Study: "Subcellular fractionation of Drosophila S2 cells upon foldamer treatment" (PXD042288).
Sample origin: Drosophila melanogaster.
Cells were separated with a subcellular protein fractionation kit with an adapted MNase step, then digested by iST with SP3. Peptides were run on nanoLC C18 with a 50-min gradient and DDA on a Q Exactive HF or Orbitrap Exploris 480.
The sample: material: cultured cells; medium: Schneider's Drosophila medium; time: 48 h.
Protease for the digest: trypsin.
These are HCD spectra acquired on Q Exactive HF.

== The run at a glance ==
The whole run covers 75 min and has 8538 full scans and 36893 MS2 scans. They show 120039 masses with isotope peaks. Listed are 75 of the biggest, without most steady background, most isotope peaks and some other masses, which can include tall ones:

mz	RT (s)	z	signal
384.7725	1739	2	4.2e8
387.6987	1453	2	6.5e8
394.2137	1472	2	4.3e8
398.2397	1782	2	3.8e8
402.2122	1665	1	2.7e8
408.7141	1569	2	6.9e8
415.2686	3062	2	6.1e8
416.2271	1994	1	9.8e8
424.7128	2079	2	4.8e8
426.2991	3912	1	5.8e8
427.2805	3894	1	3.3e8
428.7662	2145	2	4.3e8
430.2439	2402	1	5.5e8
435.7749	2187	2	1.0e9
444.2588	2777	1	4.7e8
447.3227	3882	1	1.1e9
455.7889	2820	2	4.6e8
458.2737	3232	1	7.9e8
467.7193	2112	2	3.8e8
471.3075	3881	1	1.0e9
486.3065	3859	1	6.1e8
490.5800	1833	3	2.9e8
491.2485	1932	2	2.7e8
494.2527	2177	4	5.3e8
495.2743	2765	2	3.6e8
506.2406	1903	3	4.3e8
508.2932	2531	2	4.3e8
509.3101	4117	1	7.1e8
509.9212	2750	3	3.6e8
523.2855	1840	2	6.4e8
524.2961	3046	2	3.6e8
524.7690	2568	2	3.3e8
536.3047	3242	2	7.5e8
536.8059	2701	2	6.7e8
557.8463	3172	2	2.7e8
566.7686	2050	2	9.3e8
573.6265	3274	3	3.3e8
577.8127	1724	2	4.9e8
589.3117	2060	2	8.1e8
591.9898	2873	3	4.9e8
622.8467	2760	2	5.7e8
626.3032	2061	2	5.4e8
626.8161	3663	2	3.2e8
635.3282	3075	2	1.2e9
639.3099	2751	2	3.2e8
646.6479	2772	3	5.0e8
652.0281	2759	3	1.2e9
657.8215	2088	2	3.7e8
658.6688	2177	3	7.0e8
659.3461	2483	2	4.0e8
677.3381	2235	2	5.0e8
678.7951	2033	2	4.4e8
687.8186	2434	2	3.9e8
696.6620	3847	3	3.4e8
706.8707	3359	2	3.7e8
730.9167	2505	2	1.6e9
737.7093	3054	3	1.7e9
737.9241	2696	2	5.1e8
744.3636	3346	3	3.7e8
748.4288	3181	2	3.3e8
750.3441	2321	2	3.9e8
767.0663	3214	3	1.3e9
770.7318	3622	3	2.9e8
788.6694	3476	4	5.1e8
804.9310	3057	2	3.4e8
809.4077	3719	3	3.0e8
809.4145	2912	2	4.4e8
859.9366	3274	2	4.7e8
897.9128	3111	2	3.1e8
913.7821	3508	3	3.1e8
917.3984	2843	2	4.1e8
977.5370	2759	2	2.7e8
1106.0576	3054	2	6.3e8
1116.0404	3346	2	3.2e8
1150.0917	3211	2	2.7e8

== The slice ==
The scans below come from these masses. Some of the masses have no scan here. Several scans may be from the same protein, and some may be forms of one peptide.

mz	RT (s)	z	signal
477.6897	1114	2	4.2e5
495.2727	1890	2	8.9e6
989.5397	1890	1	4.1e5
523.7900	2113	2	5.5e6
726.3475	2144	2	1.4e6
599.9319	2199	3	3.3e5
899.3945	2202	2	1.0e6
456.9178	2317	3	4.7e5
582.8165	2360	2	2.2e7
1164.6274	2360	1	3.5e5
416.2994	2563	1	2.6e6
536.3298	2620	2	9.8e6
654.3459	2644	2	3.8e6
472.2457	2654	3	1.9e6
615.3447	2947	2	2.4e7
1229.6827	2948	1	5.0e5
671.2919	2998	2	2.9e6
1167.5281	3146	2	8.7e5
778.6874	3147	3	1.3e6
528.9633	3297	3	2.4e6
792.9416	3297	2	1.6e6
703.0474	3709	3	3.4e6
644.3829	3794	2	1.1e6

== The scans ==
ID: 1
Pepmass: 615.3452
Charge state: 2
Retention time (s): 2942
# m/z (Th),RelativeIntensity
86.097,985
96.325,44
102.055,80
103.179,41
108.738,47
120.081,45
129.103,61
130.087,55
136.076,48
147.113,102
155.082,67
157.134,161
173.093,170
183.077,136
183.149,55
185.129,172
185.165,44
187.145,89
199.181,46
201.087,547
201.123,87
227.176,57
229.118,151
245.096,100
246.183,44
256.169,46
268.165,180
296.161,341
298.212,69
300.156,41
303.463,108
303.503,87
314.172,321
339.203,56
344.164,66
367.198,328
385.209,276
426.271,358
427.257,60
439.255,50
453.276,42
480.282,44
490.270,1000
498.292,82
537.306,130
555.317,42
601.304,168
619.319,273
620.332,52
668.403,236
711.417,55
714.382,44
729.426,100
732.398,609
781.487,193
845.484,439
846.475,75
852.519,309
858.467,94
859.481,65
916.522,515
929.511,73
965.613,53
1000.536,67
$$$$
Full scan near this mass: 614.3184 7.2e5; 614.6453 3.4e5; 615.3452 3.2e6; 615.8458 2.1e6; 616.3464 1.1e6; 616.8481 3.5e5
Match: EAIALLEPM[+15.9949]VK
Reliability: 99%
Also possible: none close
From: 26S proteasome non-ATPase regulatory subunit 1 (Rpn2, Q9V3P6)
Peak assignments:
m/z 86.097: imm. L/I
m/z 102.055: a1
m/z 129.103: y1-18
m/z 130.087: y1-17
m/z 147.113: y1
m/z 157.134: int AI-28
m/z 173.093: a2
m/z 183.077: b2-18
m/z 185.129: int AI
m/z 199.181: int LL-28
m/z 201.087: b2
m/z 227.176: int LL
m/z 245.096: int PM[+15.9949]
m/z 246.183: y2
m/z 256.169: int AIA
m/z 296.161: b3-18
m/z 298.212: int IAL
m/z 314.172: b3
m/z 344.164: int PM[+15.9949]V
m/z 367.198: b4-18
m/z 385.209: b4
m/z 426.271: y4-64
m/z 427.257: int ALLE
m/z 453.276: int LLEP
m/z 480.282: b5-18
m/z 490.270: y4
m/z 498.292: b5
m/z 555.317: y5-64
m/z 601.304: y5-18
m/z 619.319: y5
m/z 668.403: y6-64
m/z 714.382: y6-18
m/z 732.398: y6
m/z 781.487: y7-64
m/z 845.484: y7
m/z 852.519: y8-64
m/z 916.522: y8

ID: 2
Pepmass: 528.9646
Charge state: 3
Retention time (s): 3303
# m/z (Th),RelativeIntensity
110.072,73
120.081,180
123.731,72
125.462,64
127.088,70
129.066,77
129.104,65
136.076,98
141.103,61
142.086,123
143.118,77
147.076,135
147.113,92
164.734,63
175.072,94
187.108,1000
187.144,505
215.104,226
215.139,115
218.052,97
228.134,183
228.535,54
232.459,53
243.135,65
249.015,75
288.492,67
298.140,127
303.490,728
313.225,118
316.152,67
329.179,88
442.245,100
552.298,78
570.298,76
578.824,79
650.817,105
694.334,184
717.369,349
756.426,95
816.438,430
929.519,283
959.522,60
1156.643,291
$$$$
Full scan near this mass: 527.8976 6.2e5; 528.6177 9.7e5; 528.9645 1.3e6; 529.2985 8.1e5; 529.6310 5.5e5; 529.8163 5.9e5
Match: DVTIGGIIVFQHTGK
Reliability: 99%
Also possible: none close
From: 26S proteasome non-ATPase regulatory subunit 1 (Rpn2, Q9V3P6)
Peak assignments:
m/z 110.072: imm. H
m/z 120.081: imm. F
m/z 129.104: y1-18
m/z 147.113: y1
m/z 187.108: a2
m/z 187.144: int TI-28
m/z 215.104: b2
m/z 215.139: int TI
m/z 228.134: int IGG
m/z 298.140: b3-18
m/z 316.152: b3
m/z 442.245: y4
m/z 552.298: y5-18
m/z 570.298: y5
m/z 578.824: y11^2
m/z 717.369: y6
m/z 816.438: y7
m/z 929.519: y8
m/z 1156.643: y11

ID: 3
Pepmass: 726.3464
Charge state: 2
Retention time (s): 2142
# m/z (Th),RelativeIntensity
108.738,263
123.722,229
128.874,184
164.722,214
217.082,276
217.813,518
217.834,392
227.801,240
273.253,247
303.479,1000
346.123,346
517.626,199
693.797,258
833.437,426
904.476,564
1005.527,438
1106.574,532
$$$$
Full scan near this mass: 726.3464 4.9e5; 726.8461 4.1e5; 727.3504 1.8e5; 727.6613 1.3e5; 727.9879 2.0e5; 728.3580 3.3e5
Match: TDETTAATNALESK
Reliability: 90%
Also possible: none close
From: tRNA (adenine(58)-N(1))-methyltransferase catalytic subunit TRMT61A (Trmt61, Q9VBH7)
Peak assignments:
m/z 217.082: b2
m/z 346.123: b3
m/z 833.437: y8
m/z 904.476: y9
m/z 1005.527: y10
m/z 1106.574: y11

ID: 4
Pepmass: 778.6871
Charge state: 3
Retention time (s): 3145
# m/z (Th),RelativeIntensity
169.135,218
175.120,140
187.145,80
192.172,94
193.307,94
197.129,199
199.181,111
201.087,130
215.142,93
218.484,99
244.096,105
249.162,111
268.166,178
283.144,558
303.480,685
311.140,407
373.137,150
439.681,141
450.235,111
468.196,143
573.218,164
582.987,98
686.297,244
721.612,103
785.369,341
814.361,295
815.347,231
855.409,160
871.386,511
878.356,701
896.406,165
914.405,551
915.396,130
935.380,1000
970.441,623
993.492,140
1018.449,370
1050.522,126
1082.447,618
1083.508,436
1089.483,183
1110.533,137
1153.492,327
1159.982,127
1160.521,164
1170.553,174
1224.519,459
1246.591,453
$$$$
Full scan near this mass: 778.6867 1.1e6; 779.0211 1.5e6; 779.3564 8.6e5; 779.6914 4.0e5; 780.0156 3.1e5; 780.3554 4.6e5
Match: AEDQELVEPVAAFGPM[+15.9949]NDEEK
Reliability: 99%
Also possible: none close
From: 26S proteasome non-ATPase regulatory subunit 1 (Rpn2, Q9V3P6)
Peak assignments:
m/z 201.087: b2
m/z 268.166: int PVA
m/z 373.137: int EDQ
m/z 439.681: y7^2
m/z 468.196: y8^2
m/z 573.218: b5
m/z 686.297: b6
m/z 785.369: b7
m/z 814.361: y7-64
m/z 871.386: y8-64
m/z 878.356: y7
m/z 896.406: b8-18
m/z 914.405: b8
m/z 935.380: y8
m/z 1018.449: y9-64
m/z 1082.447: y9
m/z 1089.483: y10-64
m/z 1110.533: b10
m/z 1153.492: y10
m/z 1160.521: y11-64
m/z 1224.519: y11

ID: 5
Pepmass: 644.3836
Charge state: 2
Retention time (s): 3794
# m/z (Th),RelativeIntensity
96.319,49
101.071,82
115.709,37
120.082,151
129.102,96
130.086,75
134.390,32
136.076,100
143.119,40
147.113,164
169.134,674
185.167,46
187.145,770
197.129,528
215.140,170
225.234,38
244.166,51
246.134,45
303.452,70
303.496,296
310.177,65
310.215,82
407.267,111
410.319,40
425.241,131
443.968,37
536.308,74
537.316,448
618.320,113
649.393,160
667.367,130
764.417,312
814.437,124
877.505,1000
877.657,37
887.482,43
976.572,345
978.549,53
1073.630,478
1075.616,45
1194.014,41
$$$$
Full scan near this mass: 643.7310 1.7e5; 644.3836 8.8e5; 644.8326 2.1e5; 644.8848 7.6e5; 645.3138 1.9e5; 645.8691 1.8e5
Match: TLPVIDLEFLK
Reliability: 99%
Also possible: none close
From: tRNA (adenine(58)-N(1))-methyltransferase catalytic subunit TRMT61A (Trmt61, Q9VBH7)
Peak assignments:
m/z 120.082: imm. F
m/z 129.102: y1-18
m/z 130.086: y1-17
m/z 147.113: y1
m/z 187.145: a2
m/z 197.129: b2-18
m/z 215.140: b2
m/z 310.215: int LPV
m/z 407.267: y3
m/z 425.241: int PVID
m/z 536.308: y4
m/z 537.316: y9^2
m/z 649.393: y5
m/z 667.367: int PVIDLE
m/z 764.417: y6
m/z 877.505: y7
m/z 976.572: y8
m/z 1073.630: y9

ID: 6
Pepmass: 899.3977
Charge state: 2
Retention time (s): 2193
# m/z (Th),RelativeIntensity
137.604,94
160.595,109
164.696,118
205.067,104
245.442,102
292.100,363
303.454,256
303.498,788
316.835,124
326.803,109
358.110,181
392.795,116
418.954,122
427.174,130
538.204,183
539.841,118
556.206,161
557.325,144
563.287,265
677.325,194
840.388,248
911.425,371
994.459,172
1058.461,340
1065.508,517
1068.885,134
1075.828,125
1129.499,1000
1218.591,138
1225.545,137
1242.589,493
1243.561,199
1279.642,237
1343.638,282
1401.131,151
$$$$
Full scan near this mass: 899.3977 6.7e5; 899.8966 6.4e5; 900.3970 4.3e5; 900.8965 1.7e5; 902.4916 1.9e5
Match: SGM[+15.9949]YTIAM[+15.9949]AYNGTGSNK
Reliability: 99%
Also possible: none close
From: 26S proteasome non-ATPase regulatory subunit 1 (Rpn2, Q9V3P6)
Peak assignments:
m/z 205.067: int GM[+15.9949]
m/z 292.100: b3
m/z 538.204: b5-18
m/z 556.206: b5
m/z 563.287: y6
m/z 677.325: y7
m/z 840.388: y8
m/z 911.425: y9
m/z 994.459: y10-64
m/z 1058.461: y10
m/z 1065.508: y11-64
m/z 1129.499: y11
m/z 1225.545: y12-17
m/z 1242.589: y12
m/z 1279.642: y13-64
m/z 1343.638: y13

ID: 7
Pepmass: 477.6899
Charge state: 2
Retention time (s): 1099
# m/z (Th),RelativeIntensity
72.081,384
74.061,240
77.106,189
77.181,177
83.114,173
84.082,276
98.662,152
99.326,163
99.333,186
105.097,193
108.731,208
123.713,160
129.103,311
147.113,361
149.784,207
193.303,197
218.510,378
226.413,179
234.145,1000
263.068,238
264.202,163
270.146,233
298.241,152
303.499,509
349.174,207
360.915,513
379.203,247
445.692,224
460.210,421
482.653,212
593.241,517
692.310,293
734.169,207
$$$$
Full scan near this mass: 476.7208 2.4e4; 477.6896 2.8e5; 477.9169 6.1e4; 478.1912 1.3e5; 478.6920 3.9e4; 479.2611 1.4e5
Match: M[+15.9949]DVDEDSK
Reliability: 99%
Also possible: none close
From: 26S proteasome non-ATPase regulatory subunit 1 (Rpn2, Q9V3P6)
Peak assignments:
m/z 72.081: imm. V
m/z 84.082: imm. K-17
m/z 129.103: y1-18
m/z 147.113: y1
m/z 234.145: y2
m/z 263.068: b2
m/z 349.174: y3
m/z 445.692: prec-64^2
m/z 460.210: y4-18
m/z 593.241: y5
m/z 692.310: y6

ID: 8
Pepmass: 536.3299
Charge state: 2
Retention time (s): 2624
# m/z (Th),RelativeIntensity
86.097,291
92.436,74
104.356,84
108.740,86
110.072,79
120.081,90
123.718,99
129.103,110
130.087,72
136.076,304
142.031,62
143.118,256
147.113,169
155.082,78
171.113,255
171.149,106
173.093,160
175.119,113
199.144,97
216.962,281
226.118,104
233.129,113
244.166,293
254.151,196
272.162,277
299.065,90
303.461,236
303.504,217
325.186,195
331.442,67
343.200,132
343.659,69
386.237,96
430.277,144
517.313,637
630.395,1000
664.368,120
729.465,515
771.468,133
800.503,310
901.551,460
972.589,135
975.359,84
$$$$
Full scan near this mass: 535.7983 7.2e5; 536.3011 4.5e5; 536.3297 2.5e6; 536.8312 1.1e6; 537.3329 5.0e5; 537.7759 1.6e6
Match: VATAVLSIAAR
Reliability: 99%
Also possible: none close
From: 26S proteasome non-ATPase regulatory subunit 1 (Rpn2, Q9V3P6)
Peak assignments:
m/z 86.097: imm. L/I
m/z 143.118: a2
m/z 155.082: int AT-18
m/z 171.113: b2
m/z 173.093: int AT
m/z 175.119: y1
m/z 244.166: a3
m/z 254.151: b3-18
m/z 272.162: b3
m/z 325.186: b4-18
m/z 343.200: b4
m/z 430.277: y4
m/z 517.313: y5
m/z 630.395: y6
m/z 729.465: y7
m/z 800.503: y8
m/z 901.551: y9
m/z 972.589: y10

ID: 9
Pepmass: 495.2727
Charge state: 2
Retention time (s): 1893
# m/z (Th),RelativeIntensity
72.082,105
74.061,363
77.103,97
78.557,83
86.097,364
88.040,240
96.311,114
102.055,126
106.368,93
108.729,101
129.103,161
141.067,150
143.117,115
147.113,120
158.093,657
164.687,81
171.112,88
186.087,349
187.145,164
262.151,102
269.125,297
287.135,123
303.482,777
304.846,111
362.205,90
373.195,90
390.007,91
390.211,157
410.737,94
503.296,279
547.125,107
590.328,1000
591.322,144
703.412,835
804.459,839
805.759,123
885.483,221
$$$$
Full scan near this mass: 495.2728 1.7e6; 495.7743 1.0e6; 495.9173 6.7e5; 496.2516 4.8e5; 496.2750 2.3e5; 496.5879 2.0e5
Match: NATLSLQSR
Reliability: 99%
Also possible: none close
From: 26S proteasome non-ATPase regulatory subunit 1 (Rpn2, Q9V3P6)
Peak assignments:
m/z 74.061: imm. T
m/z 86.097: imm. L/I
m/z 158.093: a2
m/z 186.087: b2
m/z 262.151: y2
m/z 269.125: b3-18
m/z 287.135: b3
m/z 390.211: y3
m/z 503.296: y4
m/z 590.328: y5
m/z 703.412: y6
m/z 804.459: y7

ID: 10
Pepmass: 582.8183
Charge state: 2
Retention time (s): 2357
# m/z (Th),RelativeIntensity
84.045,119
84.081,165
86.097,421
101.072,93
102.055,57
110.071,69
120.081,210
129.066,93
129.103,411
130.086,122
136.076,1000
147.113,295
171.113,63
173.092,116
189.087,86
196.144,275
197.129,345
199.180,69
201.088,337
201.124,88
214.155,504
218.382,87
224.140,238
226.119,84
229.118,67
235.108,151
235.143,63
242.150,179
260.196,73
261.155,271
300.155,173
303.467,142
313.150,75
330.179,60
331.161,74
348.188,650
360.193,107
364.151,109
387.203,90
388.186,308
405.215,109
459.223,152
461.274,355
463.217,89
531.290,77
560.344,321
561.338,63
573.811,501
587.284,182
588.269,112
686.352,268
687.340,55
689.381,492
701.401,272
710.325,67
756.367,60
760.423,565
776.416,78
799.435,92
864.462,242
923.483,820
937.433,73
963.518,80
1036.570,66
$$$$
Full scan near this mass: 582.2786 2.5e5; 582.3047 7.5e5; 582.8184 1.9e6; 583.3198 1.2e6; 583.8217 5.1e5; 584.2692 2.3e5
Match: QLYAEVISNK
Reliability: 99%
Also possible: none close
From: 26S proteasome non-ATPase regulatory subunit 1 (Rpn2, Q9V3P6)
Peak assignments:
m/z 84.045: imm. E-18
m/z 84.081: imm. K-17
m/z 86.097: imm. L/I
m/z 101.072: a1
m/z 102.055: imm. E
m/z 129.103: y1-18
m/z 130.086: y1-17
m/z 136.076: imm. Y
m/z 147.113: y1
m/z 201.124: int IS
m/z 214.155: a2
m/z 224.140: b2-18
m/z 229.118: int EV
m/z 235.108: int YA
m/z 242.150: b2
m/z 261.155: y2
m/z 330.179: y3-18
m/z 331.161: y3-17
m/z 348.188: y3
m/z 364.151: int YAE
m/z 387.203: b3-18
m/z 388.186: b3-17
m/z 405.215: b3
m/z 459.223: b4-17
m/z 461.274: y4
m/z 560.344: y5
m/z 573.811: prec-18^2
m/z 587.284: b5-18
m/z 588.269: b5-17
m/z 686.352: b6-18
m/z 687.340: b6-17
m/z 689.381: y6
m/z 760.423: y7
m/z 799.435: b7-18
m/z 923.483: y8
m/z 1036.570: y9
Likely also present: AEVYGIEQVR, 2+, precursor 582.31. Ions: b2 201.088, b3 300.155, b4 463.217, y4 531.290, y7 864.462

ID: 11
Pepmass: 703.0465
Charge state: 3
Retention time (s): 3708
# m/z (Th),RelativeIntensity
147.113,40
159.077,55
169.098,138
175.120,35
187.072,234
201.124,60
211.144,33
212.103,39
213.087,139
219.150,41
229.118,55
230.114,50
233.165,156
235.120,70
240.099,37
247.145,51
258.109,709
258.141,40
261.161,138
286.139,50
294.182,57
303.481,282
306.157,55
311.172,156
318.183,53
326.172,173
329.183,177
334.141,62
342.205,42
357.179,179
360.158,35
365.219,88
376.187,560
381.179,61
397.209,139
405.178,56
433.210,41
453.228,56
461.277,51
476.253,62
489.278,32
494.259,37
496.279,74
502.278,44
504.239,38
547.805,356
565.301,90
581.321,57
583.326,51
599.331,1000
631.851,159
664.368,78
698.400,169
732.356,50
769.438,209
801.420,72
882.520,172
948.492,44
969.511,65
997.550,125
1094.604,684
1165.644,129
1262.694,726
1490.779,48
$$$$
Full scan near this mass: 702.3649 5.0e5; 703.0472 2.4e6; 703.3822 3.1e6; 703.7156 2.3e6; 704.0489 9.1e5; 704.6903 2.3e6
Match: ADAVFLDLPAPDLAVPHAFK
Reliability: 99%
Also possible: none close
From: tRNA (adenine(58)-N(1))-methyltransferase catalytic subunit TRMT61A (Trmt61, Q9VBH7)
Peak assignments:
m/z 147.113: y1
m/z 159.077: a2
m/z 169.098: int PA
m/z 187.072: b2
m/z 201.124: int LD-28
m/z 211.144: int LP
m/z 213.087: int PD
m/z 219.150: int VF-28
m/z 229.118: int LD
m/z 230.114: a3
m/z 233.165: int FL-28
m/z 235.120: int PH
m/z 240.099: b3-18
m/z 247.145: int VF
m/z 258.109: b3
m/z 261.161: int FL
m/z 286.139: int DAV
m/z 294.182: y2
m/z 306.157: int PHA
m/z 318.183: int AVF
m/z 326.172: int DLP
m/z 329.183: a4
m/z 342.205: int LDL
m/z 357.179: b4
m/z 365.219: y3
m/z 376.187: int FLD
m/z 381.179: int PAPD
m/z 397.209: int DLPA
m/z 433.210: int DAVF
m/z 453.228: int PHAF
m/z 494.259: int PAPDL
m/z 496.279: int PDLAV
m/z 502.278: y4
m/z 547.805: y10^2
m/z 565.301: int PAPDLA
m/z 583.326: y11^2
m/z 599.331: y5
m/z 631.851: y12^2
m/z 698.400: y6
m/z 732.356: b7
m/z 769.438: y7
m/z 882.520: y8
m/z 997.550: y9
m/z 1094.604: y10
m/z 1165.644: y11
m/z 1262.694: y12

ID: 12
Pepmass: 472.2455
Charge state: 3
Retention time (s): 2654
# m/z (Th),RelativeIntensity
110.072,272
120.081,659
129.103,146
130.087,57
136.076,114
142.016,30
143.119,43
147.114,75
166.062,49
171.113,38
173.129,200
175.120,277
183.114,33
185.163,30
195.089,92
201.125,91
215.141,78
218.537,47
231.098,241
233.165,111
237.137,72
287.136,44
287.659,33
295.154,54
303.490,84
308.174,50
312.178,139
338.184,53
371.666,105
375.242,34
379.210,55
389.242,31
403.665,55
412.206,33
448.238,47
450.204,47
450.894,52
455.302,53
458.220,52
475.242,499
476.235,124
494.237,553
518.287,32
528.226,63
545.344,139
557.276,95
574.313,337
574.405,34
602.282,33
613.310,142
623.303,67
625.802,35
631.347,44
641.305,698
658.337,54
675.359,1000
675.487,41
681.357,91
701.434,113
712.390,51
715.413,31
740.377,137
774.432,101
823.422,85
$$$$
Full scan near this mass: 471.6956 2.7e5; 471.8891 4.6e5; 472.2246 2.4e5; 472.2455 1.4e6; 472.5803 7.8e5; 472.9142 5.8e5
Match: HGIADFVTVYHR
Reliability: 99%
Also possible: none close
From: tRNA (adenine(58)-N(1))-methyltransferase catalytic subunit TRMT61A (Trmt61, Q9VBH7)
Peak assignments:
m/z 110.072: imm. H
m/z 120.081: imm. F
m/z 136.076: imm. Y
m/z 143.119: int GI-28
m/z 171.113: int GI
m/z 173.129: int VT-28
m/z 175.120: y1
m/z 183.114: int VT-18
m/z 195.089: b2
m/z 201.125: int VT
m/z 287.659: y4^2
m/z 295.154: y2-17
m/z 308.174: b3
m/z 312.178: y2
m/z 338.184: y5^2
m/z 379.210: b4
m/z 412.206: b8-18^2
m/z 458.220: y3-17
m/z 475.242: y3
m/z 494.237: b5
m/z 574.313: y4
m/z 613.310: a6
m/z 623.303: b6-18
m/z 641.305: b6
m/z 658.337: y5-17
m/z 675.359: y5
m/z 740.377: b7
m/z 774.432: y6
m/z 823.422: b8-18

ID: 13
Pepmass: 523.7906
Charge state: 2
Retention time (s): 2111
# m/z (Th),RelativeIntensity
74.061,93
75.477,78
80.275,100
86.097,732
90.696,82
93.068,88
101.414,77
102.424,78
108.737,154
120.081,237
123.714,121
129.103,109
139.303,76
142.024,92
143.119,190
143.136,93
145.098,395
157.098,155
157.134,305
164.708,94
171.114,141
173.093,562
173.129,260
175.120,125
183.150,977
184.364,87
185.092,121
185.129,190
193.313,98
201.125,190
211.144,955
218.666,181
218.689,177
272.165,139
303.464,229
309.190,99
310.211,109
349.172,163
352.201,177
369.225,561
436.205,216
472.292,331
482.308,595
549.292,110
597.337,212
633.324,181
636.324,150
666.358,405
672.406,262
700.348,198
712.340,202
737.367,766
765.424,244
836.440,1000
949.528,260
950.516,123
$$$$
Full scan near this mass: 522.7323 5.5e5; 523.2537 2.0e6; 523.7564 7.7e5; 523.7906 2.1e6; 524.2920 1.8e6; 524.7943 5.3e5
Match: PLVTSLSSDK
Reliability: 99%
Also possible: none close
From: 26S proteasome non-ATPase regulatory subunit 1 (Rpn2, Q9V3P6)
Peak assignments:
m/z 74.061: imm. T
m/z 86.097: imm. L/I
m/z 129.103: y1-18
m/z 183.150: a2
m/z 211.144: b2
m/z 310.211: b3
m/z 349.172: y3
m/z 436.205: y4
m/z 549.292: y5
m/z 636.324: y6
m/z 737.367: y7
m/z 836.440: y8
m/z 949.528: y9

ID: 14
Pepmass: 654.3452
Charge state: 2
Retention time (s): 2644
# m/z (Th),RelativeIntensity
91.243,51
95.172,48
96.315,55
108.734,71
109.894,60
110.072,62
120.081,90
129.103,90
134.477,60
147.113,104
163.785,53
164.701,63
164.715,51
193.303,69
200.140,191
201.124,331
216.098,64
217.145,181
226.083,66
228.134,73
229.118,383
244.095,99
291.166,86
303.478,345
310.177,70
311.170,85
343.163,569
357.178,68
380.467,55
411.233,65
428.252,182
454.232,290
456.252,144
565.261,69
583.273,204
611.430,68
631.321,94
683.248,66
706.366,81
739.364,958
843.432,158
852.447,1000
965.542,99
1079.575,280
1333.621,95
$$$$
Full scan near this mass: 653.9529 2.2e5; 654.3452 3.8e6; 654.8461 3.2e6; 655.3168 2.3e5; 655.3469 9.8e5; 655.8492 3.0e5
Match: VENIIGVEYGSK
Reliability: 99%
Also possible: none close
From: tRNA (adenine(58)-N(1))-methyltransferase catalytic subunit TRMT61A (Trmt61, Q9VBH7)
Peak assignments:
m/z 129.103: y1-18
m/z 147.113: y1
m/z 200.140: int NI-28
m/z 201.124: a2
m/z 216.098: int EN-28
m/z 226.083: int EN-18
m/z 228.134: int NI
m/z 229.118: b2
m/z 244.095: int EN
m/z 291.166: y3
m/z 343.163: b3
m/z 357.178: int ENI
m/z 428.252: a4
m/z 454.232: y4
m/z 456.252: b4
m/z 565.261: y5-18
m/z 583.273: y5
m/z 739.364: y7
m/z 852.447: y8
m/z 965.542: y9
m/z 1079.575: y10

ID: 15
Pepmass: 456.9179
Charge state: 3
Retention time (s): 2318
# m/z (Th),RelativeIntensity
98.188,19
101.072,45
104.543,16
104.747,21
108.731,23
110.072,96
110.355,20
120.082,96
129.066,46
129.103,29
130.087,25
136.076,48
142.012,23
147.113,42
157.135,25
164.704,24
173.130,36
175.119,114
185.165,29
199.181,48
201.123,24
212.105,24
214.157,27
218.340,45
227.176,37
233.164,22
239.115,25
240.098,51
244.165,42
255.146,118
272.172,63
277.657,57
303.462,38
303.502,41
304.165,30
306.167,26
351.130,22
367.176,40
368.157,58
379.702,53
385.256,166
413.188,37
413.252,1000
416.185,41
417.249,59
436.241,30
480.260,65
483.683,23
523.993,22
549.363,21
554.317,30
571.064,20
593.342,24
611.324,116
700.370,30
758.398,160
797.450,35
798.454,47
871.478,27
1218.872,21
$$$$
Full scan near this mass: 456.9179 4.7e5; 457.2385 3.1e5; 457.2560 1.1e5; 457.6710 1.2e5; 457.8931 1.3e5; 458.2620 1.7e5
Match: QQQIIFGHIER
Reliability: 99%
Also possible: none close
From: Retrovirus-related Gag polyprotein from copia-like transposable element 17.6 (gag, P04282)
Peak assignments:
m/z 101.072: a1
m/z 110.072: imm. H
m/z 120.082: imm. F
m/z 175.119: y1
m/z 239.115: b2-18
m/z 240.098: b2-17
m/z 277.657: y4^2
m/z 304.165: y2
m/z 306.167: y5^2
m/z 367.176: b3-18
m/z 368.157: b3-17
m/z 379.702: y6^2
m/z 417.249: y3
m/z 436.241: y7^2
m/z 480.260: b4-18
m/z 593.342: b5-18
m/z 611.324: y5
m/z 758.398: y6
m/z 871.478: y7

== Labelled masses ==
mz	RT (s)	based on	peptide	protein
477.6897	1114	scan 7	M[+15.9949]DVDEDSK	Rpn2
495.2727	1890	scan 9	NATLSLQSR	Rpn2
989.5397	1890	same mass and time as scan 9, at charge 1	NATLSLQSR	Rpn2
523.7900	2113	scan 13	PLVTSLSSDK	Rpn2
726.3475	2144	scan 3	TDETTAATNALESK	Trmt61
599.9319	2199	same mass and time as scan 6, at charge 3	SGM[+15.9949]YTIAM[+15.9949]AYNGTGSNK	Rpn2
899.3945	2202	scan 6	SGM[+15.9949]YTIAM[+15.9949]AYNGTGSNK	Rpn2
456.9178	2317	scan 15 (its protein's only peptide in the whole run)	QQQIIFGHIER	gag (rests on one peptide)
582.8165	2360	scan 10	QLYAEVISNK	Rpn2
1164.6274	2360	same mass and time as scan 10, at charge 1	QLYAEVISNK	Rpn2
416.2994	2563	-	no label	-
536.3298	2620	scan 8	VATAVLSIAAR	Rpn2
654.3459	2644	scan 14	VENIIGVEYGSK	Trmt61
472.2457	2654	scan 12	HGIADFVTVYHR	Trmt61
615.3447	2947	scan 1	EAIALLEPM[+15.9949]VK	Rpn2
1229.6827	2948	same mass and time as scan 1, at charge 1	EAIALLEPM[+15.9949]VK	Rpn2
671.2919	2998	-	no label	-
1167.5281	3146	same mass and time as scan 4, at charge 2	AEDQELVEPVAAFGPM[+15.9949]NDEEK	Rpn2
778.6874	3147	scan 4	AEDQELVEPVAAFGPM[+15.9949]NDEEK	Rpn2
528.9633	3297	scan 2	DVTIGGIIVFQHTGK	Rpn2
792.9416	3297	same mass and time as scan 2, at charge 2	DVTIGGIIVFQHTGK	Rpn2
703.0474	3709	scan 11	ADAVFLDLPAPDLAVPHAFK	Trmt61
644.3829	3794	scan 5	TLPVIDLEFLK	Trmt61

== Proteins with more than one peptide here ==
- Scans 1, 2, 4, 6, 7, 8, 9, 10 and 13: 9 peptides of 26S proteasome non-ATPase regulatory subunit 1 (Rpn2, Q9V3P6). These scans cover residues 580-589, 596-612, 682-692, 727-736, 759-767, 844-854, 869-876 and 972-1007 of its 1020 residues.
- Scans 3, 5, 11, 12 and 14: 5 peptides of tRNA (adenine(58)-N(1))-methyltransferase catalytic subunit TRMT61A (Trmt61, Q9VBH7). These scans cover residues 55-66, 159-170, 185-204, 254-264 and 268-281 of its 317 residues.